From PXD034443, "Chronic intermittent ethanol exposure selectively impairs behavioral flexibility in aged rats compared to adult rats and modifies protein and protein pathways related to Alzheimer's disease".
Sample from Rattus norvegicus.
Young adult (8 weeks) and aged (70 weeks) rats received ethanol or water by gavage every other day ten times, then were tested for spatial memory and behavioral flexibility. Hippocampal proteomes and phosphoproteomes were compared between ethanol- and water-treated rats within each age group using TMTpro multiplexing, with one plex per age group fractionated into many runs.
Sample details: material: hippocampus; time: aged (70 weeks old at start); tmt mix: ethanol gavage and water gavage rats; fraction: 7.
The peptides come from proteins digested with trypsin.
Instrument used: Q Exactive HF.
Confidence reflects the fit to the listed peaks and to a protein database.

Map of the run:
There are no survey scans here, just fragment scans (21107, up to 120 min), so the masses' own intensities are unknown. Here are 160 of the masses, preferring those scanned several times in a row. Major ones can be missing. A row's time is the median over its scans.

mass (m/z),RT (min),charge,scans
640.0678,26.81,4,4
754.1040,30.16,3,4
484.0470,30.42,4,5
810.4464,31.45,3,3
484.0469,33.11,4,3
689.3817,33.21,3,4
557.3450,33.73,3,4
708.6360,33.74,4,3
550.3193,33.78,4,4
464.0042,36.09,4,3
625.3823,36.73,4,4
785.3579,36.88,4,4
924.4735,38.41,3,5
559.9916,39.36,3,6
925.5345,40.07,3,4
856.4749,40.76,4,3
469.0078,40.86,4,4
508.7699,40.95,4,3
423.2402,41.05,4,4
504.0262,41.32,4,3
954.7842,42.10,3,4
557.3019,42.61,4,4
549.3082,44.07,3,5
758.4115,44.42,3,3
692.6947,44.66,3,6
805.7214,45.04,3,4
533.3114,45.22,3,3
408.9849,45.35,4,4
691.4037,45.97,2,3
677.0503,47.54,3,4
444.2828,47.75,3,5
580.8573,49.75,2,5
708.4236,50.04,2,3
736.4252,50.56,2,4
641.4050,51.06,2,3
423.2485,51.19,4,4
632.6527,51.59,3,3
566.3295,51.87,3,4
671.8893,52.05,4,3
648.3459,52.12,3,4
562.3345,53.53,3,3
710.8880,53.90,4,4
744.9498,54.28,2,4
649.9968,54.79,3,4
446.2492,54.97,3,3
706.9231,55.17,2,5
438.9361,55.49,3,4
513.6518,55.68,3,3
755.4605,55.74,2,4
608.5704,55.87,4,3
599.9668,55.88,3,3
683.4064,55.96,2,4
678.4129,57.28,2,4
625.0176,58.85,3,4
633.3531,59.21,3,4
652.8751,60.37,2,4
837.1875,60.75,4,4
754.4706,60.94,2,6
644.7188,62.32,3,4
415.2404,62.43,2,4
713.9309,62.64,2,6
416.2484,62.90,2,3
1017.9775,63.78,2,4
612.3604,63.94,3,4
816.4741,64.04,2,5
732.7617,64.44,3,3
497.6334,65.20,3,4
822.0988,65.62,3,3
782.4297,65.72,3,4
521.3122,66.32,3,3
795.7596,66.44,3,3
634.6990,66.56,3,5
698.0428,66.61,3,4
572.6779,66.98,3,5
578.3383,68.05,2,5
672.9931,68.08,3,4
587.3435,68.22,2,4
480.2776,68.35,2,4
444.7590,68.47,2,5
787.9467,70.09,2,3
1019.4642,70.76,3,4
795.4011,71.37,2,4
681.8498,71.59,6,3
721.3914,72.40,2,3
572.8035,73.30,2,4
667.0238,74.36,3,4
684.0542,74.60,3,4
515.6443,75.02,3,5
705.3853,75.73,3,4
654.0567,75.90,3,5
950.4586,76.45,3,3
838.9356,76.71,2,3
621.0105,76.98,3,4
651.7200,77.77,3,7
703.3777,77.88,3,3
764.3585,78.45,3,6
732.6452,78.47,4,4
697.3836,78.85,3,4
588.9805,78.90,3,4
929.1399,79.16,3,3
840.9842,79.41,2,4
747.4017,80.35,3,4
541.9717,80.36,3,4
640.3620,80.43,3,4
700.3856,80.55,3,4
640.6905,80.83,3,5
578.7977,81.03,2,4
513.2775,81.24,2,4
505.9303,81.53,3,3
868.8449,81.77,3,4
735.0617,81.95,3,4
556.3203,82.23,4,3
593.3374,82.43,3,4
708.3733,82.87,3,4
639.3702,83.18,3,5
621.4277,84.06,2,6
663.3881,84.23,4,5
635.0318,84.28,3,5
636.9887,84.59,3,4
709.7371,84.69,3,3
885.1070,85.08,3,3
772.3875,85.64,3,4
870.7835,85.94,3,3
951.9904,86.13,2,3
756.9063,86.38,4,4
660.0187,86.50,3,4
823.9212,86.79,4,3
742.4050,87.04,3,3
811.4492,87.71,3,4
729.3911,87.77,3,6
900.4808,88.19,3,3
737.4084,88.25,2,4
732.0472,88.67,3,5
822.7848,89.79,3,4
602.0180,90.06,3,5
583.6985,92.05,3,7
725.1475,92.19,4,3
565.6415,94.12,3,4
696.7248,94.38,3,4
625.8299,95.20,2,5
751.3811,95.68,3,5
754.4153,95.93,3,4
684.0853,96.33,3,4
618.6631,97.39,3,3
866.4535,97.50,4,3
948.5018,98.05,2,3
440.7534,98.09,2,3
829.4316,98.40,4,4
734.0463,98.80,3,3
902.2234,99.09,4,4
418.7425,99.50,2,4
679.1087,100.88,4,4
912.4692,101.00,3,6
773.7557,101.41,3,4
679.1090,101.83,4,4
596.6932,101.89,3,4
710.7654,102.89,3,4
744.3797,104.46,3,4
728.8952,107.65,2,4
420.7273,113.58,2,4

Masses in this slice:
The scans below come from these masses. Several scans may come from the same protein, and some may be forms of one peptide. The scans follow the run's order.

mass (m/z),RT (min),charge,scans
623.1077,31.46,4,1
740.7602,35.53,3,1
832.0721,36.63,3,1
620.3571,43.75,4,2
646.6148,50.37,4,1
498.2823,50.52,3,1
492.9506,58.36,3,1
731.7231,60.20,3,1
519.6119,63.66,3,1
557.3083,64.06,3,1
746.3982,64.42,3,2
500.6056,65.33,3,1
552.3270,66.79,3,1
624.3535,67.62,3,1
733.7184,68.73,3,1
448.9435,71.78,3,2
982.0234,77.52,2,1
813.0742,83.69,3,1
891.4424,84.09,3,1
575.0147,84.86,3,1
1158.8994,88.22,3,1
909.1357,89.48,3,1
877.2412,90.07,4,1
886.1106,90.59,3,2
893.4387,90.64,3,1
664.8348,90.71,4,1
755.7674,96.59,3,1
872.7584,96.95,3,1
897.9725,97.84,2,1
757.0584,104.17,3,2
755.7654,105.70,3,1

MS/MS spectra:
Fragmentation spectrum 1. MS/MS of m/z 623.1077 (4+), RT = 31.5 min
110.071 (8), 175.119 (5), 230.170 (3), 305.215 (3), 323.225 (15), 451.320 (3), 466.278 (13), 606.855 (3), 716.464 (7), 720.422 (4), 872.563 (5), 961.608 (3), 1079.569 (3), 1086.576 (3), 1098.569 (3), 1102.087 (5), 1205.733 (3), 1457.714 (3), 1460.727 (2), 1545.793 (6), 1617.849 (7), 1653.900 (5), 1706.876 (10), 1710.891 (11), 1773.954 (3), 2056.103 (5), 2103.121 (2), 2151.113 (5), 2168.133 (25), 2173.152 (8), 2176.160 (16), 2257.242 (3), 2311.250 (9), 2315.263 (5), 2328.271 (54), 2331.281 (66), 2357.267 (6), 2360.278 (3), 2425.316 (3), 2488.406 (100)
Proposed sequence: (tmtpro)-SQSLVSSQRPQDRPPAK(tmtpro), probability 90%
Labelled peaks:
110.071 8 none
175.119 5 none
230.170 3 none
305.215 3 whole tag
323.225 15 none
451.320 3 y1
466.278 13 none
606.855 3 y8²⁺
716.464 7 y4
720.422 4 b4
872.563 5 y5
961.608 3 none
1079.569 3 none
1086.576 3 none
1098.569 3 none
1102.087 5 none
1205.733 3 none
1457.714 3 none
1460.727 2 none
1545.793 6 none
1617.849 7 b12
1653.900 5 y12-NH3
1706.876 10 none
1710.891 11 none
1773.954 3 b13
2056.103 5 none
2103.121 2 none
2151.113 5 none
2168.133 25 none
2173.152 8 none
2176.160 16 none
2257.242 3 none
2311.250 9 none
2315.263 5 none
2328.271 54 none
2331.281 66 none
2357.267 6 none
2360.278 3 none
2425.316 3 none
2488.406 100 none

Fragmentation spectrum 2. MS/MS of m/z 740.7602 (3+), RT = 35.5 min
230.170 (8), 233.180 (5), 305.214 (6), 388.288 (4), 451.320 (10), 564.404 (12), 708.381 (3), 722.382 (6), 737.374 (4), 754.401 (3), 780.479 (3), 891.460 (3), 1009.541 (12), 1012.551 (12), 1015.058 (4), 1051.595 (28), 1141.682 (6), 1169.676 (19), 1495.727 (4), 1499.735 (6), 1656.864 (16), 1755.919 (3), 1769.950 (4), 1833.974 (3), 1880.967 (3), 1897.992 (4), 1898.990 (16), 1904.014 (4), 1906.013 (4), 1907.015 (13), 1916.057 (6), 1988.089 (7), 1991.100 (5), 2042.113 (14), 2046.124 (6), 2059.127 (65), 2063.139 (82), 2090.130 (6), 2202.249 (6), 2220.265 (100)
Proposed sequence: (tmtpro)-SGNSSK(tmtpro)PSSTDLK(tmtpro), probability 90%
Labelled peaks:
230.170 8 none
233.180 5 none
305.214 6 whole tag
388.288 4 none
451.320 10 y1
564.404 12 y2
708.381 3 none
722.382 6 none
737.374 4 b5
754.401 3 none
780.479 3 y4
891.460 3 none
1009.541 12 none
1012.551 12 none
1015.058 4 none
1051.595 28 y7
1141.682 6 a6
1169.676 19 b6
1495.727 4 none
1499.735 6 none
1656.864 16 b11
1755.919 3 none
1769.950 4 b12
1833.974 3 none
1880.967 3 none
1897.992 4 none
1898.990 16 none
1904.014 4 none
1906.013 4 none
1907.015 13 none
1916.057 6 none
1988.089 7 none
1991.100 5 none
2042.113 14 none
2046.124 6 none
2059.127 65 none
2063.139 82 none
2090.130 6 none
2202.249 6 none
2220.265 100 precursor

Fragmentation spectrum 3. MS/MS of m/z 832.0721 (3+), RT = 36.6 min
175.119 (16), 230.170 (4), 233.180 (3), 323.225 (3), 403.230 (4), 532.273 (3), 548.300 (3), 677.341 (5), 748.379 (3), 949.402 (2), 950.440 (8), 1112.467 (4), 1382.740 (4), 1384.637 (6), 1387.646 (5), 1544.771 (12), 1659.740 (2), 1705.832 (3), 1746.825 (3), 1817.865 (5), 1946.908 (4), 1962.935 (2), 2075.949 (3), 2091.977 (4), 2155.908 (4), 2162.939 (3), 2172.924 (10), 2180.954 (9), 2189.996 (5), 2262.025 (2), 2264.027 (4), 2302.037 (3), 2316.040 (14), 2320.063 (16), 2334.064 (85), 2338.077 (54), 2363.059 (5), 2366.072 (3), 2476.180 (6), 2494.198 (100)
Proposed sequence: (tmtpro)-NEEASDK(tmtpro)YC(cam)QEELDR, probability 99%
Labelled peaks:
175.119 16 y1
230.170 4 none
233.180 3 none
323.225 3 none
403.230 4 y3
532.273 3 y4
548.300 3 b2
677.341 5 b3
748.379 3 b4
949.402 2 y7
950.440 8 b6
1112.467 4 y8
1382.740 4 b7
1384.637 6 none
1387.646 5 none
1544.771 12 y9
1659.740 2 none
1705.832 3 b9
1746.825 3 y11
1817.865 5 y12
1946.908 4 y13
1962.935 2 b11
2075.949 3 y14
2091.977 4 b12
2155.908 4 none
2162.939 3 none
2172.924 10 none
2180.954 9 none
2189.996 5 none
2262.025 2 none
2264.027 4 none
2302.037 3 none
2316.040 14 none
2320.063 16 none
2334.064 85 none
2338.077 54 none
2363.059 5 none
2366.072 3 none
2476.180 6 none
2494.198 100 precursor

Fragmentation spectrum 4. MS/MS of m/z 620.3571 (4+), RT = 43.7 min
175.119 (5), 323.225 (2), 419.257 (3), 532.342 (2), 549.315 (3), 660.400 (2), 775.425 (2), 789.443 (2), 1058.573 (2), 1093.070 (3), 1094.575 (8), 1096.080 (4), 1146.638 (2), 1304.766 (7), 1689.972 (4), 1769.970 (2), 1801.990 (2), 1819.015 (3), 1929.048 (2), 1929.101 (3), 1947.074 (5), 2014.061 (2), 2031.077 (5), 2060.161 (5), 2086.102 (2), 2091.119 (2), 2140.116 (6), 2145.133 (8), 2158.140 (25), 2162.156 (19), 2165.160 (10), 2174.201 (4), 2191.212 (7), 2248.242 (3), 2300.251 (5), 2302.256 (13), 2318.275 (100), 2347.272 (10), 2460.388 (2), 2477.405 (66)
Proposed sequence: (tmtpro)-NLQEQTRPK(tmtpro)PEFNIR, probability 99%
Labelled peaks:
175.119 5 y1
323.225 2 none
419.257 3 b1
532.342 2 b2
549.315 3 y4
660.400 2 b3
775.425 2 none
789.443 2 b4
1058.573 2 none
1093.070 3 none
1094.575 8 none
1096.080 4 none
1146.638 2 none
1304.766 7 y8
1689.972 4 y11
1769.970 2 none
1801.990 2 y12-NH3
1819.015 3 y12
1929.048 2 y13-H2O
1929.101 3 none
1947.074 5 y13
2014.061 2 none
2031.077 5 none
2060.161 5 y14
2086.102 2 none
2091.119 2 none
2140.116 6 none
2145.133 8 none
2158.140 25 none
2162.156 19 none
2165.160 10 none
2174.201 4 b13-NH3
2191.212 7 b13
2248.242 3 none
2300.251 5 none
2302.256 13 none
2318.275 100 none
2347.272 10 none
2460.388 2 none
2477.405 66 none

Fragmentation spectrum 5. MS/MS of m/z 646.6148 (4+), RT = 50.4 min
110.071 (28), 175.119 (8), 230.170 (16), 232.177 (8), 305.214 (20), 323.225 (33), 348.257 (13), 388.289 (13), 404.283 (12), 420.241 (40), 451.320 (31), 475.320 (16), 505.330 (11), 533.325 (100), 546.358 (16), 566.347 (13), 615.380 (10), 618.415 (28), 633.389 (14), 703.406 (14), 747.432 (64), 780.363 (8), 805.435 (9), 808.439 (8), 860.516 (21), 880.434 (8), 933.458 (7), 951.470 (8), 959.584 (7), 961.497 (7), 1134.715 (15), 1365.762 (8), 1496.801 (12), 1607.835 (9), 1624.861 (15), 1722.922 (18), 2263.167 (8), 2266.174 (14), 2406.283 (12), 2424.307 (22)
Proposed sequence: (tmtpro)-VAASNIVQMK(tmtpro)DDHDK(tmtpro), probability 99%
Labelled peaks:
110.071 28 Imm-H
175.119 8 none
230.170 16 none
232.177 8 none
305.214 20 whole tag
323.225 33 none
348.257 13 none
388.289 13 none
404.283 12 b1
420.241 40 none
451.320 31 y1
475.320 16 b2
505.330 11 none
533.325 100 none
546.358 16 b3
566.347 13 y2
615.380 10 b4-H2O
618.415 28 none
633.389 14 b4
703.406 14 y3
747.432 64 b5
780.363 8 none
805.435 9 none
808.439 8 none
860.516 21 b6
880.434 8 none
933.458 7 y5
951.470 8 none
959.584 7 b7
961.497 7 none
1134.715 15 none
1365.762 8 y6
1496.801 12 y7
1607.835 9 y8-NH3
1624.861 15 y8
1722.922 18 none
2263.167 8 none
2266.174 14 none
2406.283 12 none
2424.307 22 none

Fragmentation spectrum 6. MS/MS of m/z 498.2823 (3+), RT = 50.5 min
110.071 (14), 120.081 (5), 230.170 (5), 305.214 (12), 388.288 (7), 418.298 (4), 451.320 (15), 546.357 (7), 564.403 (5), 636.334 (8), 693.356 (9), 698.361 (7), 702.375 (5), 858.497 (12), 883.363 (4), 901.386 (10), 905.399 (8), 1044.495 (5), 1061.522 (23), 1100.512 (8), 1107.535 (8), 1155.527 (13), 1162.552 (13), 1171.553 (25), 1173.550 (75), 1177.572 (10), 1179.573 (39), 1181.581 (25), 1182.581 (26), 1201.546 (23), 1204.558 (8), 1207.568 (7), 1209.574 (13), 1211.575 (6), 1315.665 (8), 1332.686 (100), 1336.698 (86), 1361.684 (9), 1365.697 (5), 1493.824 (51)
Proposed sequence: (tmtpro)-VNTEFM(ox)K(tmtpro), probability 60%
Labelled peaks:
110.071 14 none
120.081 5 Imm-F
230.170 5 none
305.214 12 whole tag
388.288 7 none
418.298 4 none
451.320 15 y1
546.357 7 none
564.403 5 none
636.334 8 none
693.356 9 none
698.361 7 none
702.375 5 none
858.497 12 none
883.363 4 none
901.386 10 none
905.399 8 none
1044.495 5 none
1061.522 23 none
1100.512 8 none
1107.535 8 none
1155.527 13 none
1162.552 13 none
1171.553 25 none
1173.550 75 none
1177.572 10 none
1179.573 39 none
1181.581 25 none
1182.581 26 none
1201.546 23 none
1204.558 8 none
1207.568 7 none
1209.574 13 none
1211.575 6 none
1315.665 8 none
1332.686 100 none
1336.698 86 none
1361.684 9 none
1365.697 5 none
1493.824 51 none

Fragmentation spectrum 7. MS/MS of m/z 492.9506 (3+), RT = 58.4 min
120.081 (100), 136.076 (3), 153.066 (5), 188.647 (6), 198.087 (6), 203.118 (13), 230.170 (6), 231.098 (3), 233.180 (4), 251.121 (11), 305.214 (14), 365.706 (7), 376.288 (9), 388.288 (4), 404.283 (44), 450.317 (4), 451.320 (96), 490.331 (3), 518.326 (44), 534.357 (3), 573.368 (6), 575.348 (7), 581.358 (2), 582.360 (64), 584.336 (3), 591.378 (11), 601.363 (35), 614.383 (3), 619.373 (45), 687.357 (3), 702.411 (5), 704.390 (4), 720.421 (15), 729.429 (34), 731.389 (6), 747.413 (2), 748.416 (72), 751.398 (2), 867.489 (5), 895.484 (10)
Proposed sequence: (tmtpro)-VNTEFMK(tmtpro), probability 99%
Labelled peaks:
120.081 100 Imm-F
136.076 3 none
153.066 5 none
188.647 6 none
198.087 6 none
203.118 13 none
230.170 6 none
231.098 3 int. TE
233.180 4 none
251.121 11 none
305.214 14 whole tag
365.706 7 none
376.288 9 a1
388.288 4 none
404.283 44 b1
450.317 4 none
451.320 96 y1
490.331 3 a2
518.326 44 b2
534.357 3 none
573.368 6 none
575.348 7 none
581.358 2 none
582.360 64 y2
584.336 3 none
591.378 11 a3
601.363 35 b3-H2O
614.383 3 none
619.373 45 b3
687.357 3 none
702.411 5 none
704.390 4 none
720.421 15 a4
729.429 34 y3
731.389 6 b4-NH3
747.413 2 none
748.416 72 b4
751.398 2 none
867.489 5 a5
895.484 10 b5

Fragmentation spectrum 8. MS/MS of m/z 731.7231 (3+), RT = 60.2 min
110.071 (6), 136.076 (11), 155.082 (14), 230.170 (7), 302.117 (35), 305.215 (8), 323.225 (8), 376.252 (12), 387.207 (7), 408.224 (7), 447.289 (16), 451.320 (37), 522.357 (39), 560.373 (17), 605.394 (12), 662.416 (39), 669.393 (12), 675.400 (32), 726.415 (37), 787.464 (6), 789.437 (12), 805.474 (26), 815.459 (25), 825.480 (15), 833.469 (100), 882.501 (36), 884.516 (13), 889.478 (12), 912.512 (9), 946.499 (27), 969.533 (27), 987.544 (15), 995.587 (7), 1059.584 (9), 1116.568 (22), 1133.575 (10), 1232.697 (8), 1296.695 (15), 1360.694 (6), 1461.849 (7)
Proposed sequence: (tmtpro)-AALDGTPGM(ox)IGYGM(ox)AK(tmtpro), probability 99%
Labelled peaks:
110.071 6 none
136.076 11 Imm-Y
155.082 14 int. PG
230.170 7 none
302.117 35 int. PGM(ox)
305.215 8 whole tag
323.225 8 none
376.252 12 b1
387.207 7 none
408.224 7 none
447.289 16 b2
451.320 37 y1
522.357 39 y2
560.373 17 b3
605.394 12 y3-CH4SO
662.416 39 y4-CH4SO
669.393 12 y3
675.400 32 b4
726.415 37 y4
787.464 6 none
789.437 12 none
805.474 26 a6
815.459 25 b6-H2O
825.480 15 y5-CH4SO
833.469 100 b6
882.501 36 y6-CH4SO
884.516 13 none
889.478 12 y5
912.512 9 b7-H2O
946.499 27 y6
969.533 27 b8-H2O
987.544 15 b8
995.587 7 y7-CH4SO
1059.584 9 y7
1116.568 22 b9-H2O
1133.575 10 none
1232.697 8 none
1296.695 15 y10-CH4SO
1360.694 6 y10
1461.849 7 none

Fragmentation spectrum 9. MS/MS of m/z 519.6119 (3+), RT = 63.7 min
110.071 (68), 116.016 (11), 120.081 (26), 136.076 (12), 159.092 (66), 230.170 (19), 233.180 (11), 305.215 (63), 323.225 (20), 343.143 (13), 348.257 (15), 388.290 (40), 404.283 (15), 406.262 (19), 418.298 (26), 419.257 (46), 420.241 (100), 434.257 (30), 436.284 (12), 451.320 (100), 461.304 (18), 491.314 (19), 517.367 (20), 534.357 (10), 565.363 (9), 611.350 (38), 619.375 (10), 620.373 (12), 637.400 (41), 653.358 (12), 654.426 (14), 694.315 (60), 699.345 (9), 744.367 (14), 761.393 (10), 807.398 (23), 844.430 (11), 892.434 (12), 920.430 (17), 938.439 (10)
Proposed sequence: unassigned

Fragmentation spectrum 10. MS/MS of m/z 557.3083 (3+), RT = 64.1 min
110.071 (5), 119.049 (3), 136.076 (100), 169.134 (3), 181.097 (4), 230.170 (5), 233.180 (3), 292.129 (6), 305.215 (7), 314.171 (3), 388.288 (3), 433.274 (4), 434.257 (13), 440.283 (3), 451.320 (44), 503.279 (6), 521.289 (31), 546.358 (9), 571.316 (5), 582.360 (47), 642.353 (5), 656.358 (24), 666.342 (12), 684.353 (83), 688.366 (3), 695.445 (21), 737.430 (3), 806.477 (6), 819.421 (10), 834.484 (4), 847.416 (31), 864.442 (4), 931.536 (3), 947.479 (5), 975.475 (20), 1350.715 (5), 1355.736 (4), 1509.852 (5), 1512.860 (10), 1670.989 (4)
Proposed sequence: (tmtpro)-ESYYQLMK(tmtpro), probability 99%
Labelled peaks:
110.071 5 none
119.049 3 none
136.076 100 Imm-Y
169.134 3 none
181.097 4 none
230.170 5 none
233.180 3 none
292.129 6 int. YQ
305.215 7 whole tag
314.171 3 none
388.288 3 none
433.274 4 none
434.257 13 b1
440.283 3 none
451.320 44 y1
503.279 6 b2-H2O
521.289 31 b2
546.358 9 none
571.316 5 none
582.360 47 y2
642.353 5 none
656.358 24 a3
666.342 12 b3-H2O
684.353 83 b3
688.366 3 none
695.445 21 y3
737.430 3 none
806.477 6 y4-NH3
819.421 10 a4
834.484 4 none
847.416 31 b4
864.442 4 none
931.536 3 none
947.479 5 a5
975.475 20 b5
1350.715 5 none
1355.736 4 none
1509.852 5 none
1512.860 10 none
1670.989 4 none

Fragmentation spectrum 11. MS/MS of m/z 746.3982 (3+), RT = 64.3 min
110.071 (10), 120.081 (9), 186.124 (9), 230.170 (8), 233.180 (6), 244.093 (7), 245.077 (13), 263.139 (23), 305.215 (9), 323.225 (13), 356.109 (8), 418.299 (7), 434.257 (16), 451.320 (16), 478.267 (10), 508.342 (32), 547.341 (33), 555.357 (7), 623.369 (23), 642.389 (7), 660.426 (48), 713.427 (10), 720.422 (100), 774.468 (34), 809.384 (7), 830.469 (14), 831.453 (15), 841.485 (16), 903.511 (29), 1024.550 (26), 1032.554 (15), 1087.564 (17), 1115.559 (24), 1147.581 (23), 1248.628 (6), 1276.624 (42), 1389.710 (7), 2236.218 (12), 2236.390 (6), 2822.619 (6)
Proposed sequence: (tmtpro)-EILNEEDEIQPN(deam)GK(tmtpro), probability 99%
Labelled peaks:
110.071 10 none
120.081 9 none
186.124 9 none
230.170 8 none
233.180 6 none
244.093 7 int. NE
245.077 13 int. ED
263.139 23 none
305.215 9 whole tag
323.225 13 none
356.109 8 none
418.299 7 none
434.257 16 b1
451.320 16 y1
478.267 10 none
508.342 32 y2
547.341 33 b2
555.357 7 none
623.369 23 y3
642.389 7 none
660.426 48 b3
713.427 10 none
720.422 100 y4
774.468 34 b4
809.384 7 none
830.469 14 none
831.453 15 y5-NH3
841.485 16 none
903.511 29 b5
1024.550 26 none
1032.554 15 b6
1087.564 17 none
1115.559 24 none
1147.581 23 b7
1248.628 6 a8
1276.624 42 b8
1389.710 7 b9
2236.218 12 none
2236.390 6 none
2822.619 6 none

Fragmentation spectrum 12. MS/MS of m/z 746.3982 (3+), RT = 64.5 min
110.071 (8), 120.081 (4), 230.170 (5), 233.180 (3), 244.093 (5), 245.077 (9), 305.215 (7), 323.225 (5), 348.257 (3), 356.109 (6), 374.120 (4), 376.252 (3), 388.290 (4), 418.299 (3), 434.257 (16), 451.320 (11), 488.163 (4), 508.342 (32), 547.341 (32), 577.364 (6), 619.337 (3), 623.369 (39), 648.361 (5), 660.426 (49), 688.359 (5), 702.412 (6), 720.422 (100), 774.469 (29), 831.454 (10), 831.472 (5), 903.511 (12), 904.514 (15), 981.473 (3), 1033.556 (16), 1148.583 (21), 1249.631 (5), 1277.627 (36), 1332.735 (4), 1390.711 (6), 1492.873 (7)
The same precursor as scan 11 and at about the same time. The peaks in common include that scan's b2, b3, b4, b5, y1, y2, y3 and y4.
Proposed sequence: (tmtpro)-EILNEEDEIQPN(deam)GK(tmtpro), probability 99%
Labelled peaks:
110.071 8 none
120.081 4 none
230.170 5 none
233.180 3 none
244.093 5 int. NE
245.077 9 int. ED
305.215 7 whole tag
323.225 5 none
348.257 3 none
356.109 6 int. EED-H2O
374.120 4 int. EED
376.252 3 none
388.290 4 none
418.299 3 none
434.257 16 b1
451.320 11 y1
488.163 4 int. NEED
508.342 32 y2
547.341 32 b2
577.364 6 none
619.337 3 none
623.369 39 y3
648.361 5 none
660.426 49 b3
688.359 5 none
702.412 6 y4-H2O
720.422 100 y4
774.469 29 b4
831.454 10 y5-NH3
831.472 5 none
903.511 12 b5
904.514 15 none
981.473 3 none
1033.556 16 none
1148.583 21 none
1249.631 5 none
1277.627 36 none
1332.735 4 none
1390.711 6 none
1492.873 7 none

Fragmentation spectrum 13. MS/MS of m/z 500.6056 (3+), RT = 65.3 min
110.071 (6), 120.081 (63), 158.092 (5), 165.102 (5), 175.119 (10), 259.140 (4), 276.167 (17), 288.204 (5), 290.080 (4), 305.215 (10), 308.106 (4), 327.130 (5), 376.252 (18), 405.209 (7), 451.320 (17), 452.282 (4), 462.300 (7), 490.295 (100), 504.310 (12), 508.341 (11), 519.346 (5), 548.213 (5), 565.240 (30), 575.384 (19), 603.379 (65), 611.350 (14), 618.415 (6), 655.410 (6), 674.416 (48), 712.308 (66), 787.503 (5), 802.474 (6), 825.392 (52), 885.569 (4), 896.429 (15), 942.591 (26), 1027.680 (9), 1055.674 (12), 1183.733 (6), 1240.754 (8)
Proposed sequence: (tmtpro)-ANIAIFC(cam)ETR at M+1, probability 99%
Labelled peaks:
110.071 6 none
120.081 63 Imm-F
158.092 5 y1-NH3
165.102 5 none
175.119 10 y1
259.140 4 y2-NH3
276.167 17 y2
288.204 5 none
290.080 4 int. C(cam)E
305.215 10 whole tag
308.106 4 int. FC(cam)
327.130 5 none
376.252 18 b1
405.209 7 y3
451.320 17 none
452.282 4 none
462.300 7 a2
490.295 100 b2
504.310 12 none
508.341 11 none
519.346 5 none
548.213 5 y4-NH3
565.240 30 y4
575.384 19 a3
603.379 65 b3
611.350 14 none
618.415 6 none
655.410 6 none
674.416 48 b4
712.308 66 y5
787.503 5 b5
802.474 6 none
825.392 52 y6
885.569 4 none
896.429 15 y7
942.591 26 none
1027.680 9 none
1055.674 12 none
1183.733 6 none
1240.754 8 none

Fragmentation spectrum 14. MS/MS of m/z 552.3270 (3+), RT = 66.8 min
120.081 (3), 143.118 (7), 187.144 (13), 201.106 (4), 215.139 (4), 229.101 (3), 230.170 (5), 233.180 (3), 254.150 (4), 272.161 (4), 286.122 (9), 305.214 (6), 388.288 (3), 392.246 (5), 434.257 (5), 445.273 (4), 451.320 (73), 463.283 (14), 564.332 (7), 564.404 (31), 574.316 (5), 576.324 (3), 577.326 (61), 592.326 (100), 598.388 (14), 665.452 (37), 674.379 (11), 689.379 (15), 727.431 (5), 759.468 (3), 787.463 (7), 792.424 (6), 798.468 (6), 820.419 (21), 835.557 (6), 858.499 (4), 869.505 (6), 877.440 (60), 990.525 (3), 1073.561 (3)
Proposed sequence: (tmtpro)-SAEPMGITLK(tmtpro), probability 99%
Labelled peaks:
120.081 3 none
143.118 7 none
187.144 13 int. IT-CO
201.106 4 int. PM-CO
215.139 4 int. IT
229.101 3 int. PM
230.170 5 none
233.180 3 none
254.150 4 int. GIT-H2O
272.161 4 int. GIT
286.122 9 int. PMG
305.214 6 whole tag
388.288 3 none
392.246 5 b1
434.257 5 none
445.273 4 b2-H2O
451.320 73 y1
463.283 14 b2
564.332 7 a3
564.404 31 y2
574.316 5 b3-H2O
576.324 3 none
577.326 61 none
592.326 100 b3
598.388 14 none
665.452 37 y3
674.379 11 none
689.379 15 b4
727.431 5 none
759.468 3 none
787.463 7 none
792.424 6 a5
798.468 6 none
820.419 21 b5
835.557 6 y5
858.499 4 none
869.505 6 none
877.440 60 b6
990.525 3 b7
1073.561 3 b8-H2O

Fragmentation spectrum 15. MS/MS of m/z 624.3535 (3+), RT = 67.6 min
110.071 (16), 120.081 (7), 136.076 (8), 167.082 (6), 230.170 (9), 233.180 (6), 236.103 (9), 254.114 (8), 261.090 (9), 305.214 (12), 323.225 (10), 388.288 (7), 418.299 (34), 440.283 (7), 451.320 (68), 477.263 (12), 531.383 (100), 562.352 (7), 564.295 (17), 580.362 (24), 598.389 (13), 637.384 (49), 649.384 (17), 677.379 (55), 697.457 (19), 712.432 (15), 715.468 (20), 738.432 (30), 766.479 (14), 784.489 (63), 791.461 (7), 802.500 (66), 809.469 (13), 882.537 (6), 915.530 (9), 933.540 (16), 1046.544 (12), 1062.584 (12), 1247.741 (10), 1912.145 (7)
Proposed sequence: (tmtpro)-LLPSSMEATGEK(tmtpro), probability 99%
Labelled peaks:
110.071 16 none
120.081 7 none
136.076 8 none
167.082 6 none
230.170 9 none
233.180 6 none
236.103 9 none
254.114 8 none
261.090 9 int. ME
305.214 12 whole tag
323.225 10 none
388.288 7 none
418.299 34 b1
440.283 7 none
451.320 68 y1
477.263 12 none
531.383 100 b2
562.352 7 y2-H2O
564.295 17 none
580.362 24 y2
598.389 13 none
637.384 49 y3
649.384 17 none
677.379 55 none
697.457 19 b4-H2O
712.432 15 none
715.468 20 b4
738.432 30 y4
766.479 14 none
784.489 63 b5-H2O
791.461 7 y5-H2O
802.500 66 b5
809.469 13 y5
882.537 6 none
915.530 9 b6-H2O
933.540 16 b6
1046.544 12 none
1062.584 12 b7
1247.741 10 none
1912.145 7 none

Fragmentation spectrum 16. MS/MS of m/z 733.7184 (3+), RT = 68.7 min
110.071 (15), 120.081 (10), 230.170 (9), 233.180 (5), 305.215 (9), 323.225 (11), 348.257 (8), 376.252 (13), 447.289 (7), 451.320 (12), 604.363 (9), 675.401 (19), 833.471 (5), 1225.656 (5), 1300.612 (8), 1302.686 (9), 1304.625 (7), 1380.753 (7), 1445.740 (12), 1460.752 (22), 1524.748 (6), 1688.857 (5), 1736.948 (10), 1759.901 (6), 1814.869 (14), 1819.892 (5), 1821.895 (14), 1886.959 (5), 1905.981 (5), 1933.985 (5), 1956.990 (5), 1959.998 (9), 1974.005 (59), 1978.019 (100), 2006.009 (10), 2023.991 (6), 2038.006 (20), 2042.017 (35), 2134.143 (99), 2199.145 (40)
Proposed sequence: unassigned

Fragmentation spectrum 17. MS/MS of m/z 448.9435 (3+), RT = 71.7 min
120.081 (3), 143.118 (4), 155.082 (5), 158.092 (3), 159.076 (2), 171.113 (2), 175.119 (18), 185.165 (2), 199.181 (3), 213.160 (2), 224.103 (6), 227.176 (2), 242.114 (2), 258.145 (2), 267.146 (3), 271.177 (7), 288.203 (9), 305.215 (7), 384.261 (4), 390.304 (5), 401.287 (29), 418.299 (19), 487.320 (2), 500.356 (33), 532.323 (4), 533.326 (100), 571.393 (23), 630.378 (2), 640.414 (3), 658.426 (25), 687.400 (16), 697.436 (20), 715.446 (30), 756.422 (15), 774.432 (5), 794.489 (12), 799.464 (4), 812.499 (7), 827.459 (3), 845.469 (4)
Proposed sequence: (tmtpro)-LDPGSAVLLR, probability 99%
Labelled peaks:
120.081 3 none
143.118 4 int. AV-CO
155.082 5 int. PG
158.092 3 y1-NH3
159.076 2 int. SA
171.113 2 int. AV
175.119 18 y1
185.165 2 int. VL-CO
199.181 3 int. LL-CO
213.160 2 int. VL
224.103 6 int. PGS-H2O
227.176 2 int. LL
242.114 2 int. PGS
258.145 2 int. SAV
267.146 3 none
271.177 7 y2-NH3
288.203 9 y2
305.215 7 whole tag
384.261 4 y3-NH3
390.304 5 a1
401.287 29 y3
418.299 19 b1
487.320 2 none
500.356 33 y4
532.323 4 none
533.326 100 b2
571.393 23 y5
630.378 2 b3
640.414 3 y6-H2O
658.426 25 y6
687.400 16 b4
697.436 20 y7-H2O
715.446 30 y7
756.422 15 b5-H2O
774.432 5 b5
794.489 12 y8-H2O
799.464 4 none
812.499 7 y8
827.459 3 b6-H2O
845.469 4 b6

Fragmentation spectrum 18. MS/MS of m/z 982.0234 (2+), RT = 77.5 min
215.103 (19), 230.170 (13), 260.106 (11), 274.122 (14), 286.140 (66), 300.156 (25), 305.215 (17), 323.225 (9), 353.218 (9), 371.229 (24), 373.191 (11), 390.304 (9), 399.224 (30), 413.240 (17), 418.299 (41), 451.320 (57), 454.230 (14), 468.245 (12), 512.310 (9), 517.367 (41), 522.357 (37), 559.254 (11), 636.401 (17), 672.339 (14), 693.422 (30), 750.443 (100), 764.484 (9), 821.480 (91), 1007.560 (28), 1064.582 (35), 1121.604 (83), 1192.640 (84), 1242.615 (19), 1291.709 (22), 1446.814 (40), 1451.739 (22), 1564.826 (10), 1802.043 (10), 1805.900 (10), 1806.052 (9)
Proposed sequence: VDAILC(cam)VAGGWAGGNAK(tmtpro), probability 99%
Labelled peaks:
215.103 19 b2
230.170 13 none
260.106 11 int. C(cam)V
274.122 14 int. LC(cam)
286.140 66 b3
300.156 25 int. DAI
305.215 17 whole tag
323.225 9 none
353.218 9 none
371.229 24 a4
373.191 11 int. LC(cam)V
390.304 9 none
399.224 30 b4
413.240 17 int. DAIL
418.299 41 none
451.320 57 y1
454.230 14 none
468.245 12 none
512.310 9 b5
517.367 41 none
522.357 37 y2
559.254 11 none
636.401 17 y3
672.339 14 b6
693.422 30 y4
750.443 100 y5
764.484 9 none
821.480 91 y6
1007.560 28 y7
1064.582 35 y8
1121.604 83 y9
1192.640 84 y10
1242.615 19 none
1291.709 22 y11
1446.814 40 none
1451.739 22 y12
1564.826 10 y13
1802.043 10 none
1805.900 10 none
1806.052 9 none

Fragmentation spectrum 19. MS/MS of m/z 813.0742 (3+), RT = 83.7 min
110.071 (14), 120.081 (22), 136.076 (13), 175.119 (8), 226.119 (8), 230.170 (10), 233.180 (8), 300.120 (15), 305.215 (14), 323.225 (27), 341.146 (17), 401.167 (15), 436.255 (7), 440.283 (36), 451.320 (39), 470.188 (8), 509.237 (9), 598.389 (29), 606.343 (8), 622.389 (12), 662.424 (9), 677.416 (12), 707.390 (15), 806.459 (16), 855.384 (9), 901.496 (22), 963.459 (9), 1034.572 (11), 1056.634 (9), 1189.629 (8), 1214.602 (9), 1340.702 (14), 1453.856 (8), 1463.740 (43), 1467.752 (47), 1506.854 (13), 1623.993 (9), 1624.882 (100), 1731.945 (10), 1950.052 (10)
Proposed sequence: (ac)-ADATSQLEAPAPQDVSSEFK(tmtpro), probability 90%
Labelled peaks:
110.071 14 none
120.081 22 Imm-F
136.076 13 none
175.119 8 none
226.119 8 none
230.170 10 none
233.180 8 none
300.120 15 b3
305.215 14 whole tag
323.225 27 none
341.146 17 int. PQD
401.167 15 b4
436.255 7 none
440.283 36 none
451.320 39 y1
470.188 8 b5-H2O
509.237 9 int. PAPQD
598.389 29 y2
606.343 8 none
622.389 12 none
662.424 9 none
677.416 12 none
707.390 15 none
806.459 16 none
855.384 9 none
901.496 22 y5
963.459 9 none
1034.572 11 none
1056.634 9 none
1189.629 8 none
1214.602 9 none
1340.702 14 y9
1453.856 8 none
1463.740 43 none
1467.752 47 none
1506.854 13 none
1623.993 9 none
1624.882 100 none
1731.945 10 none
1950.052 10 none

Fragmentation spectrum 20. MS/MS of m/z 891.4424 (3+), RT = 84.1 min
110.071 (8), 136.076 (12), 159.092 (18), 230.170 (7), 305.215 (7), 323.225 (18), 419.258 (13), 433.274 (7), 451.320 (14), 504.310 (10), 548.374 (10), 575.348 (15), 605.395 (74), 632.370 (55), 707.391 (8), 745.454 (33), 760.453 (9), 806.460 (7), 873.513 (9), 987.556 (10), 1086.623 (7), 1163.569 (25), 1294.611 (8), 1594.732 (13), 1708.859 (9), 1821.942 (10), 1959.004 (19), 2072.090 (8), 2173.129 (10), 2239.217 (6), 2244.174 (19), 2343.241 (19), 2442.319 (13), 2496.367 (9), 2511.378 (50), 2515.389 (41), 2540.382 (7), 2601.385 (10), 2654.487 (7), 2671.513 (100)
Proposed sequence: (tmtpro)-NPDGTM(ox)NLMNWEC(cam)AIPGK(tmtpro), probability 90%
Labelled peaks:
110.071 8 none
136.076 12 none
159.092 18 Imm-W
230.170 7 none
305.215 7 whole tag
323.225 18 none
419.258 13 b1
433.274 7 none
451.320 14 y1
504.310 10 none
548.374 10 none
575.348 15 none
605.395 74 y3
632.370 55 none
707.391 8 none
745.454 33 none
760.453 9 none
806.460 7 none
873.513 9 none
987.556 10 none
1086.623 7 none
1163.569 25 b8
1294.611 8 b9
1594.732 13 b11
1708.859 9 none
1821.942 10 none
1959.004 19 none
2072.090 8 none
2173.129 10 none
2239.217 6 none
2244.174 19 none
2343.241 19 none
2442.319 13 none
2496.367 9 none
2511.378 50 none
2515.389 41 none
2540.382 7 none
2601.385 10 none
2654.487 7 none
2671.513 100 none

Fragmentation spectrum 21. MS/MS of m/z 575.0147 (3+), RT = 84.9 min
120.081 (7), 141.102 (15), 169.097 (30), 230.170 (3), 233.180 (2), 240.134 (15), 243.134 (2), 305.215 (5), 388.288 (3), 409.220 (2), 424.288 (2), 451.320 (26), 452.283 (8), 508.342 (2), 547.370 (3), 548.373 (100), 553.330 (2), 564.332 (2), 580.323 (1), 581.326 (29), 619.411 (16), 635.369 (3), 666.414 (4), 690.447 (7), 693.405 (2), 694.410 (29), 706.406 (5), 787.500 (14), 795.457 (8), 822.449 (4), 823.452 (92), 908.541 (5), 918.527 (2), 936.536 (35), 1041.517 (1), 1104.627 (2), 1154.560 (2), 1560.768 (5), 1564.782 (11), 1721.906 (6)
Proposed sequence: (tmtpro)-FEIELPAAPK(tmtpro), probability 99%
Labelled peaks:
120.081 7 Imm-F
141.102 15 int. PA-CO
169.097 30 int. PA
230.170 3 none
233.180 2 none
240.134 15 int. PAA
243.134 2 int. EI
305.215 5 whole tag
388.288 3 none
409.220 2 none
424.288 2 a1
451.320 26 y1
452.283 8 b1
508.342 2 none
547.370 3 none
548.373 100 y2
553.330 2 a2
564.332 2 none
580.323 1 none
581.326 29 b2
619.411 16 y3
635.369 3 none
666.414 4 a3
690.447 7 y4
693.405 2 none
694.410 29 b3
706.406 5 none
787.500 14 y5
795.457 8 a4
822.449 4 none
823.452 92 b4
908.541 5 a5
918.527 2 b5-H2O
936.536 35 b5
1041.517 1 none
1104.627 2 b7
1154.560 2 none
1560.768 5 none
1564.782 11 none
1721.906 6 none

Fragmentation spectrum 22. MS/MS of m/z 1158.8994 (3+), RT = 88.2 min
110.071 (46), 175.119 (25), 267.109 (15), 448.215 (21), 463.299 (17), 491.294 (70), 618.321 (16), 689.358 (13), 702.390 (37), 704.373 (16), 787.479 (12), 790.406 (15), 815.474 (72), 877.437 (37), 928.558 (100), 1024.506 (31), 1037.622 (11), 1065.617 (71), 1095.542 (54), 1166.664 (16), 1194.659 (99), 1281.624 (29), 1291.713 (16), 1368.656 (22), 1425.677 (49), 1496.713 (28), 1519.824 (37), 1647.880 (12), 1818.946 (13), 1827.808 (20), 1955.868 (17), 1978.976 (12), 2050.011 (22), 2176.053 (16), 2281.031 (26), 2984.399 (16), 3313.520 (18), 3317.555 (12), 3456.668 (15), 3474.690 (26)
Proposed sequence: (tmtpro)-WPNLIHEPLDQGNC(cam)AGSWAFSTAAVASDR, probability 99%
Labelled peaks:
110.071 46 Imm-H
175.119 25 y1
267.109 15 int. HE
448.215 21 y4
463.299 17 a1
491.294 70 b1
618.321 16 y6
689.358 13 y7
702.390 37 b3
704.373 16 int. PNLIHE
787.479 12 a4
790.406 15 y8
815.474 72 b4
877.437 37 y9
928.558 100 b5
1024.506 31 y10
1037.622 11 a6
1065.617 71 b6
1095.542 54 y11
1166.664 16 a7
1194.659 99 b7
1281.624 29 y12
1291.713 16 b8
1368.656 22 y13
1425.677 49 y14
1496.713 28 y15
1519.824 37 b10
1647.880 12 b11
1818.946 13 b13
1827.808 20 y18
1955.868 17 y19
1978.976 12 b14
2050.011 22 b15
2176.053 16 b17-H2O
2281.031 26 y22
2984.399 16 y28
3313.520 18 none
3317.555 12 none
3456.668 15 none
3474.690 26 precursor

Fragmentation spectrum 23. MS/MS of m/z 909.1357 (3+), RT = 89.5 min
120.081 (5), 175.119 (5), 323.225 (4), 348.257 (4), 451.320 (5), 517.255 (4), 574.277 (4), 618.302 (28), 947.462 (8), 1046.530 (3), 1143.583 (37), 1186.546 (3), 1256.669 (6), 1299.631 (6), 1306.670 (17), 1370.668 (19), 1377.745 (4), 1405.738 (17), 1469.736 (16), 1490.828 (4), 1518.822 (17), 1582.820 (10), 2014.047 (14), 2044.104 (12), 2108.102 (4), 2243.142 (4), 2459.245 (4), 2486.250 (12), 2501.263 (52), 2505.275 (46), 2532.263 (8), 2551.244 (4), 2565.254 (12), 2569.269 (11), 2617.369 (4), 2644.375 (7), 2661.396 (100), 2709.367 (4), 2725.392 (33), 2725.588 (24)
Proposed sequence: no peptide assigned

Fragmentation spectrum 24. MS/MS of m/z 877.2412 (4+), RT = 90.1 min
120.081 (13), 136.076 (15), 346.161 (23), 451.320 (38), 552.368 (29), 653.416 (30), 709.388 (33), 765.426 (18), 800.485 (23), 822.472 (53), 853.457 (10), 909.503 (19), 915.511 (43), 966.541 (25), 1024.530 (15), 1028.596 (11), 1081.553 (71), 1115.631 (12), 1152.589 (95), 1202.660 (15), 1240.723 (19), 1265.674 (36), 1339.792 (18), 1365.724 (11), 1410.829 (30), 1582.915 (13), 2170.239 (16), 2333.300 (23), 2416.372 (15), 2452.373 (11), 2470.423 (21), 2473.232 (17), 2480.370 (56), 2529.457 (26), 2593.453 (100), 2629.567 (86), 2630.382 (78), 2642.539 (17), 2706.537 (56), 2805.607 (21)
Proposed sequence: (tmtpro)-K(tmtpro)NEIM(ox)VAPDK(tmtpro)DYFLIVIQNPTE, probability 90%
Labelled peaks:
120.081 13 Imm-F
136.076 15 Imm-Y
346.161 23 y3
451.320 38 none
552.368 29 none
653.416 30 none
709.388 33 none
765.426 18 none
800.485 23 none
822.472 53 none
853.457 10 none
909.503 19 none
915.511 43 none
966.541 25 none
1024.530 15 none
1028.596 11 none
1081.553 71 none
1115.631 12 none
1152.589 95 none
1202.660 15 none
1240.723 19 b5
1265.674 36 none
1339.792 18 b6
1365.724 11 none
1410.829 30 b7
1582.915 13 none
2170.239 16 b11
2333.300 23 b12
2416.372 15 b13-CH4SO
2452.373 11 a13
2470.423 21 none
2473.232 17 none
2480.370 56 b13
2529.457 26 b14-CH4SO
2593.453 100 b14
2629.567 86 none
2630.382 78 none
2642.539 17 b15-CH4SO
2706.537 56 b15
2805.607 21 b16
Apparently also in the isolation window: (tmtpro)-TATMLSDGAIYSSIDFTTK(tmtpro) (3+), giving y1 451.320, y2 552.368, y3 653.416, b4 709.388, y4 800.485, b5 822.472, b6 909.503, y5 915.511, b7 1024.530, y6 1028.596, b8 1081.553, y7 1115.631, b9 1152.589, y8 1202.660, b10 1265.674, y9 1365.724

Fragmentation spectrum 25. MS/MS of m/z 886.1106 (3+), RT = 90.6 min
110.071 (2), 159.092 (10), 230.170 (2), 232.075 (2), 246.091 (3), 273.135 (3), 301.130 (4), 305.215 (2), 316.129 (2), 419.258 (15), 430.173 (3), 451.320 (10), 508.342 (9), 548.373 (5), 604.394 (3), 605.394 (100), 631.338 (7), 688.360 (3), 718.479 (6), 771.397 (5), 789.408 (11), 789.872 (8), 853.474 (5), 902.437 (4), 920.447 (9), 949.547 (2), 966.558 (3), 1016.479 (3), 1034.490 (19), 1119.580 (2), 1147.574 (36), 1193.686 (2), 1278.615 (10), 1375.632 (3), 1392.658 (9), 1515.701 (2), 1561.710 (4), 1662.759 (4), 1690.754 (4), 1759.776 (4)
Against scan 20, the neutral mass is about 16.00 Da lighter. Shared peaks include that scan's b1, y1 and y3. Shifted by that mass: scan 20's b8 to 1147.574, b9 to 1278.615.
Proposed sequence: (tmtpro)-NPDGTMNLMNWEC(cam)AIPGK(tmtpro), probability 99%
Labelled peaks:
110.071 2 none
159.092 10 Imm-W
230.170 2 none
232.075 2 int. C(cam)A
246.091 3 int. MN
273.135 3 int. NW-CO
301.130 4 int. NW
305.215 2 whole tag
316.129 2 int. WE
419.258 15 b1
430.173 3 int. NWE
451.320 10 y1
508.342 9 y2
548.373 5 none
604.394 3 none
605.394 100 y3
631.338 7 b3
688.360 3 b4
718.479 6 y4
771.397 5 b5-H2O
789.408 11 b5
789.872 8 none
853.474 5 none
902.437 4 b6-H2O
920.447 9 b6
949.547 2 y6
966.558 3 none
1016.479 3 b7-H2O
1034.490 19 b7
1119.580 2 a8
1147.574 36 b8
1193.686 2 none
1278.615 10 b9
1375.632 3 b10-NH3
1392.658 9 b10
1515.701 2 none
1561.710 4 b11-NH3
1662.759 4 none
1690.754 4 b12-NH3
1759.776 4 none

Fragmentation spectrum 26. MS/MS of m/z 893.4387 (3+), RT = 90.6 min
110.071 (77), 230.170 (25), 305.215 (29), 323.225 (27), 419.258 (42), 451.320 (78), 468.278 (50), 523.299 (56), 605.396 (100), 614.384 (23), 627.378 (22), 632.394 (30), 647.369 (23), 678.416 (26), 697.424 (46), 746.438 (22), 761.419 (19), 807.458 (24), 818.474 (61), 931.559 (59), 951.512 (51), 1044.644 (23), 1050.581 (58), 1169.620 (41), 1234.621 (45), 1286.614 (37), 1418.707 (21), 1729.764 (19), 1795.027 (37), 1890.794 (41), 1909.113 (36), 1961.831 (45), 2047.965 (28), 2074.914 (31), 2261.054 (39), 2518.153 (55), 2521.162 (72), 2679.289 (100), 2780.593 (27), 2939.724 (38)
Proposed sequence: (tmtpro)-NPDGTMNLMNWEC(cam)AIPGK(tmtpro) + a sodium ion in place of a proton (+21.982 Da) (site open), probability 30%
Labelled peaks:
110.071 77 none
230.170 25 none
305.215 29 whole tag
323.225 27 none
419.258 42 b1
451.320 78 y1
468.278 50 none
523.299 56 none
605.396 100 y3
614.384 23 none
627.378 22 none
632.394 30 none
647.369 23 none
678.416 26 none
697.424 46 none
746.438 22 none
761.419 19 none
807.458 24 none
818.474 61 none
931.559 59 none
951.512 51 none
1044.644 23 none
1050.581 58 none
1169.620 41 none
1234.621 45 none
1286.614 37 none
1418.707 21 none
1729.764 19 b12
1795.027 37 none
1890.794 41 none
1909.113 36 none
1961.831 45 none
2047.965 28 y15
2074.914 31 none
2261.054 39 none
2518.153 55 none
2521.162 72 none
2679.289 100 none
2780.593 27 none
2939.724 38 none

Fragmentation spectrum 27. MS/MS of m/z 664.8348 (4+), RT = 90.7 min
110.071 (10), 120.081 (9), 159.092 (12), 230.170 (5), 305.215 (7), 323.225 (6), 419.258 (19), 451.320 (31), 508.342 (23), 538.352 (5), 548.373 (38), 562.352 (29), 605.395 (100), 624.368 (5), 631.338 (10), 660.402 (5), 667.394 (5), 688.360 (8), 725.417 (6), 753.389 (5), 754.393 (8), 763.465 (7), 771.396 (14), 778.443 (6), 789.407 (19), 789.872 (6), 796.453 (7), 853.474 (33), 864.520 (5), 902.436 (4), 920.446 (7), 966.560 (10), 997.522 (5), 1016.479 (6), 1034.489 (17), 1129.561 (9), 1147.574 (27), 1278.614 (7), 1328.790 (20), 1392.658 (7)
The same neutral mass as scan 25, at another charge and at about the same time. Shared peaks include scan 25's b6, b7, b8, b9, b10, y1, y2 and y3.
Proposed sequence: (tmtpro)-NPDGTMNLMNWEC(cam)AIPGK(tmtpro), probability 99%
Labelled peaks:
110.071 10 none
120.081 9 none
159.092 12 Imm-W
230.170 5 none
305.215 7 whole tag
323.225 6 none
419.258 19 b1
451.320 31 y1
508.342 23 y2
538.352 5 none
548.373 38 none
562.352 29 none
605.395 100 y3
624.368 5 none
631.338 10 b3
660.402 5 none
667.394 5 none
688.360 8 b4
725.417 6 none
753.389 5 none
754.393 8 none
763.465 7 none
771.396 14 b5-H2O
778.443 6 none
789.407 19 b5
789.872 6 none
796.453 7 none
853.474 33 none
864.520 5 none
902.436 4 b6-H2O
920.446 7 b6
966.560 10 none
997.522 5 none
1016.479 6 b7-H2O
1034.489 17 b7
1129.561 9 b8-H2O
1147.574 27 b8
1278.614 7 b9
1328.790 20 none
1392.658 7 b10

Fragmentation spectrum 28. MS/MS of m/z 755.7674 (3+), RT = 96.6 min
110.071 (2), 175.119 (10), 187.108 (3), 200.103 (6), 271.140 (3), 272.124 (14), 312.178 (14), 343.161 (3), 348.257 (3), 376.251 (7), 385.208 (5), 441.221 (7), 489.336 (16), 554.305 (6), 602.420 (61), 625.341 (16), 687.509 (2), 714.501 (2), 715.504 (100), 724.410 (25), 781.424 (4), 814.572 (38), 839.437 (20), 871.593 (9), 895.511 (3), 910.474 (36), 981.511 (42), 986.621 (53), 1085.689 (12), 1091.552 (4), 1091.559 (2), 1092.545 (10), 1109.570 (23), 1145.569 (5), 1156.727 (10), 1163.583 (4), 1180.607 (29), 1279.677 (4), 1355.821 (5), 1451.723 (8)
Proposed sequence: (tmtpro)-ALLLVGDVAQAADVAIEHR, probability 99%
Labelled peaks:
110.071 2 Imm-H
175.119 10 y1
187.108 3 none
200.103 6 int. AQ
271.140 3 int. AQA
272.124 14 int. VGD
312.178 14 y2
343.161 3 int. GDVA
348.257 3 a1
376.251 7 b1
385.208 5 int. LVGD
441.221 7 y3
489.336 16 b2
554.305 6 y4
602.420 61 b3
625.341 16 y5
687.509 2 a4
714.501 2 none
715.504 100 b4
724.410 25 y6
781.424 4 none
814.572 38 b5
839.437 20 y7
871.593 9 b6
895.511 3 none
910.474 36 y8
981.511 42 y9
986.621 53 b7
1085.689 12 b8
1091.552 4 none
1091.559 2 y10-H2O
1092.545 10 y10-NH3
1109.570 23 y10
1145.569 5 none
1156.727 10 b9
1163.583 4 y11-NH3
1180.607 29 y11
1279.677 4 y12
1355.821 5 b11
1451.723 8 y14

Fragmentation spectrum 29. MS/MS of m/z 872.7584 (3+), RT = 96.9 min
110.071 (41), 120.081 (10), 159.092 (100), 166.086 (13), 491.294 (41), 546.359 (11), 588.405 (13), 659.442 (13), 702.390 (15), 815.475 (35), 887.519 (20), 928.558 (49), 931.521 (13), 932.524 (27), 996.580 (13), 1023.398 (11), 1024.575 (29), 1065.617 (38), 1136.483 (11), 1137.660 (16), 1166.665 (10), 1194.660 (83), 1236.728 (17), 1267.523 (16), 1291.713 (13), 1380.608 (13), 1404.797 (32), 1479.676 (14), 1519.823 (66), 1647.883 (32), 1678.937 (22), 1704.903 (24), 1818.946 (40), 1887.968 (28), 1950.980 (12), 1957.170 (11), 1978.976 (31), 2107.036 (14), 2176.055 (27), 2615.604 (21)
Compared with scan 22, the neutral mass is about 858.42 Da lighter. Shared peaks include scan 22's b5, b6, b7, b8, b10, b11, b13 and b14. Moved by the same mass: scan 22's y10 to 166.086 (y1 here).
Proposed sequence: (tmtpro)-WPNLIHEPLDQGNC(cam)AGSWAF, probability 99%
Labelled peaks:
110.071 41 Imm-H
120.081 10 Imm-F
159.092 100 Imm-W
166.086 13 y1
491.294 41 b1
546.359 11 none
588.405 13 none
659.442 13 none
702.390 15 b3
815.475 35 b4
887.519 20 none
928.558 49 b5
931.521 13 none
932.524 27 none
996.580 13 none
1023.398 11 none
1024.575 29 none
1065.617 38 b6
1136.483 11 none
1137.660 16 none
1166.665 10 a7
1194.660 83 b7
1236.728 17 none
1267.523 16 none
1291.713 13 b8
1380.608 13 none
1404.797 32 b9
1479.676 14 none
1519.823 66 b10
1647.883 32 b11
1678.937 22 none
1704.903 24 b12
1818.946 40 b13
1887.968 28 none
1950.980 12 a14
1957.170 11 none
1978.976 31 b14
2107.036 14 b16
2176.055 27 b17-H2O
2615.604 21 none

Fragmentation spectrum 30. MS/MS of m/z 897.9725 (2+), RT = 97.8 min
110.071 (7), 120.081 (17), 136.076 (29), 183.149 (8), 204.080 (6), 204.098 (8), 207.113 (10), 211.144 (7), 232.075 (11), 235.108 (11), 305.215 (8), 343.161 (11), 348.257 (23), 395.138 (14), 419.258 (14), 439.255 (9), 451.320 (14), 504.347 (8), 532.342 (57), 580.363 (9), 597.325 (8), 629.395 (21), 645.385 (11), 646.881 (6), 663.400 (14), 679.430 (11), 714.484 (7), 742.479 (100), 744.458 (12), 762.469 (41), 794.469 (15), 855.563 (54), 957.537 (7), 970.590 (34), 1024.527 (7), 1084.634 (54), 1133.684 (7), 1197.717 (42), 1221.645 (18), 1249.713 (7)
Proposed sequence: (tmtpro)-NLPLIDNIC(cam)AYAN, probability 99%
Labelled peaks:
110.071 7 none
120.081 17 none
136.076 29 Imm-Y
183.149 8 int. LP-CO
204.080 6 int. C(cam)A-CO
204.098 8 y2
207.113 10 int. AY-CO
211.144 7 int. LP
232.075 11 int. C(cam)A
235.108 11 int. AY
305.215 8 whole tag
343.161 11 int. IDN
348.257 23 none
395.138 14 int. C(cam)AY
419.258 14 b1
439.255 9 int. PLID
451.320 14 none
504.347 8 a2
532.342 57 b2
580.363 9 none
597.325 8 none
629.395 21 b3
645.385 11 none
646.881 6 none
663.400 14 none
679.430 11 none
714.484 7 a4
742.479 100 b4
744.458 12 none
762.469 41 none
794.469 15 none
855.563 54 b5
957.537 7 none
970.590 34 b6
1024.527 7 none
1084.634 54 b7
1133.684 7 none
1197.717 42 b8
1221.645 18 none
1249.713 7 none

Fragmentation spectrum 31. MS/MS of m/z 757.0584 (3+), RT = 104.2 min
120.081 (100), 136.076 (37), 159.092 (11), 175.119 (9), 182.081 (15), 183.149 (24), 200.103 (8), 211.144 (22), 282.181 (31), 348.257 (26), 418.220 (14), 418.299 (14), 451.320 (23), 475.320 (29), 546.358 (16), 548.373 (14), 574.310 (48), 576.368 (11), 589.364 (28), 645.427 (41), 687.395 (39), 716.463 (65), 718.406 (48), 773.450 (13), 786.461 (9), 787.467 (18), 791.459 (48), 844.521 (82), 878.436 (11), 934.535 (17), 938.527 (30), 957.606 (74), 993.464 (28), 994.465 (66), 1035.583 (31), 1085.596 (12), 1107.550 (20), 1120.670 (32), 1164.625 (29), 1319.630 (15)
Proposed sequence: (tmtpro)-GINEC(cam)DIETFVLGVWGR, probability 98%
Labelled peaks:
120.081 100 Imm-F
136.076 37 none
159.092 11 Imm-W
175.119 9 y1
182.081 15 none
183.149 24 none
200.103 8 none
211.144 22 none
282.181 31 none
348.257 26 none
418.220 14 y3
418.299 14 none
451.320 23 none
475.320 29 b2
546.358 16 none
548.373 14 none
574.310 48 y5
576.368 11 none
589.364 28 b3
645.427 41 none
687.395 39 y6
716.463 65 none
718.406 48 b4
773.450 13 none
786.461 9 y7
787.467 18 none
791.459 48 none
844.521 82 none
878.436 11 b5
934.535 17 none
938.527 30 none
957.606 74 none
993.464 28 b6
994.465 66 none
1035.583 31 none
1085.596 12 none
1107.550 20 none
1120.670 32 none
1164.625 29 none
1319.630 15 none

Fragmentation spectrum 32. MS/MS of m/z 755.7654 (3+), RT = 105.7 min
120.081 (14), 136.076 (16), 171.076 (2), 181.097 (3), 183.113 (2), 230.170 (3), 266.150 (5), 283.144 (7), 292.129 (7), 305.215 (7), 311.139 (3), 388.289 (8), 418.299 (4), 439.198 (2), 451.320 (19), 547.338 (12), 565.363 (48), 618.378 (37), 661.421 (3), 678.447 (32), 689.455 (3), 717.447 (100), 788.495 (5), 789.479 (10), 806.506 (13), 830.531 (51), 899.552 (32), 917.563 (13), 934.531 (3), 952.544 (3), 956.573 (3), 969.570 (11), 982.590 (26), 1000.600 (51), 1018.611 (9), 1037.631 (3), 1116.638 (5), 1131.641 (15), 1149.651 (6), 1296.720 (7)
Proposed sequence: (tmtpro)-LEAVLSTMFYQLNK(tmtpro), probability 99%
Labelled peaks:
120.081 14 Imm-F
136.076 16 Imm-Y
171.076 2 none
181.097 3 none
183.113 2 none
230.170 3 none
266.150 5 none
283.144 7 int. FY-CO
292.129 7 int. YQ
305.215 7 whole tag
311.139 3 int. FY
388.289 8 none
418.299 4 b1
439.198 2 int. FYQ
451.320 19 y1
547.338 12 b2
565.363 48 y2
618.378 37 b3
661.421 3 y3-NH3
678.447 32 y3
689.455 3 a4
717.447 100 b4
788.495 5 y4-H2O
789.479 10 y4-NH3
806.506 13 y4
830.531 51 b5
899.552 32 b6-H2O
917.563 13 b6
934.531 3 none
952.544 3 y5-NH3
956.573 3 none
969.570 11 y5
982.590 26 none
1000.600 51 b7-H2O
1018.611 9 b7
1037.631 3 none
1116.638 5 y6
1131.641 15 b8-H2O
1149.651 6 b8
1296.720 7 b9

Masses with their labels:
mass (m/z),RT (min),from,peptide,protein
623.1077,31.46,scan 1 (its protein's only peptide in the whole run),(tmtpro)-SQSLVSSQRPQDRPPAK(tmtpro),Nsd1 (rests on one peptide)
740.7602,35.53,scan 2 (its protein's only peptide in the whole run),(tmtpro)-SGNSSK(tmtpro)PSSTDLK(tmtpro),Rab13 (rests on one peptide)
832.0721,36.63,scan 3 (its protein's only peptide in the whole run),(tmtpro)-NEEASDK(tmtpro)YC(cam)QEELDR,Abcg3 (rests on one peptide)
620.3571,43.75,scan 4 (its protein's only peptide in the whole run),(tmtpro)-NLQEQTRPK(tmtpro)PEFNIR,Habp4 (rests on one peptide)
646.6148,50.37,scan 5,(tmtpro)-VAASNIVQMK(tmtpro)DDHDK(tmtpro),Psmb2
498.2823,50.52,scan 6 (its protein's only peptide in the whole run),(tmtpro)-VNTEFM(ox)K(tmtpro) (uncertain),"Tpp1, if the peptide is right (rests on one peptide)"
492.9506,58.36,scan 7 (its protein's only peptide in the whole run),(tmtpro)-VNTEFMK(tmtpro),Tpp1 (rests on one peptide)
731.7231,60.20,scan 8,(tmtpro)-AALDGTPGM(ox)IGYGM(ox)AK(tmtpro),Qdpr
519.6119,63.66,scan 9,unassigned,-
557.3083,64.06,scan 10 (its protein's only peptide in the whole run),(tmtpro)-ESYYQLMK(tmtpro),Srm (rests on one peptide)
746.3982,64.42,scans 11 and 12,(tmtpro)-EILNEEDEIQPN(deam)GK(tmtpro),Acsl3
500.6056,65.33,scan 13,(tmtpro)-ANIAIFC(cam)ETR at M+1,Acsl3
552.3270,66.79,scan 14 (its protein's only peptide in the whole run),(tmtpro)-SAEPMGITLK(tmtpro),Mpp1 (rests on one peptide)
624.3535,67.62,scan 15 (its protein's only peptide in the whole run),(tmtpro)-LLPSSMEATGEK(tmtpro),Tnfrsf21 (rests on one peptide)
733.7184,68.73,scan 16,unassigned,-
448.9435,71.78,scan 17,(tmtpro)-LDPGSAVLLR,Rims1
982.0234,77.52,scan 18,VDAILC(cam)VAGGWAGGNAK(tmtpro),Qdpr
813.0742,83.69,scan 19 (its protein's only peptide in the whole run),(ac)-ADATSQLEAPAPQDVSSEFK(tmtpro),Slc4a1ap (rests on one peptide)
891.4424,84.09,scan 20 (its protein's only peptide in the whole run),(tmtpro)-NPDGTM(ox)NLMNWEC(cam)AIPGK(tmtpro),Ube2i (rests on one peptide)
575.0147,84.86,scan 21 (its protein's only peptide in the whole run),(tmtpro)-FEIELPAAPK(tmtpro),Rmc1 (rests on one peptide)
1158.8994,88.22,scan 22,(tmtpro)-WPNLIHEPLDQGNC(cam)AGSWAFSTAAVASDR,Tinagl1
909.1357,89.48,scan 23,unassigned,-
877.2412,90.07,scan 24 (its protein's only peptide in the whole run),(tmtpro)-K(tmtpro)NEIM(ox)VAPDK(tmtpro)DYFLIVIQNPTE,Dynlrb1 (rests on one peptide)
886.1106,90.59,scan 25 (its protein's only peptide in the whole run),(tmtpro)-NPDGTMNLMNWEC(cam)AIPGK(tmtpro),Ube2i (rests on one peptide)
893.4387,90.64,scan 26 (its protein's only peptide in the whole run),(tmtpro)-NPDGTMNLMNWEC(cam)AIPGK(tmtpro) with a sodium ion in place of a proton (+21.982 Da); the site is not settled (only a guess),"Ube2i, if the peptide is right (rests on one peptide)"
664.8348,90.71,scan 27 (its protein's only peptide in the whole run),(tmtpro)-NPDGTMNLMNWEC(cam)AIPGK(tmtpro),Ube2i (rests on one peptide)
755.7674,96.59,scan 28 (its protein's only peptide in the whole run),(tmtpro)-ALLLVGDVAQAADVAIEHR,Vps16 (rests on one peptide)
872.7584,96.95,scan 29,(tmtpro)-WPNLIHEPLDQGNC(cam)AGSWAF,Tinagl1
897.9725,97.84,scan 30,(tmtpro)-NLPLIDNIC(cam)AYAN,Acsl3
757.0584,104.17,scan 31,(tmtpro)-GINEC(cam)DIETFVLGVWGR,Tinagl1
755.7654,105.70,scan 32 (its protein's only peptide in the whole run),(tmtpro)-LEAVLSTMFYQLNK(tmtpro),Dtna (rests on one peptide)

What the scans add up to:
- Scans 8 and 18: 2 peptides of Dihydropteridine reductase (Qdpr, P11348). These scans cover residues 77-93 and 136-151 of its 241 residues.
- Scans 11, 12, 13 and 30: 3 peptides of Fatty acid CoA ligase Acsl3 (Acsl3, Q63151). These scans cover residues 109-122, 160-169 and 603-615 of its 720 residues.
- Scans 22, 29 and 31: 3 peptides of Tubulointerstitial nephritis antigen-like (Tinagl1, Q9EQT5). These scans cover residues 212-240 and 442-458 of its 467 residues.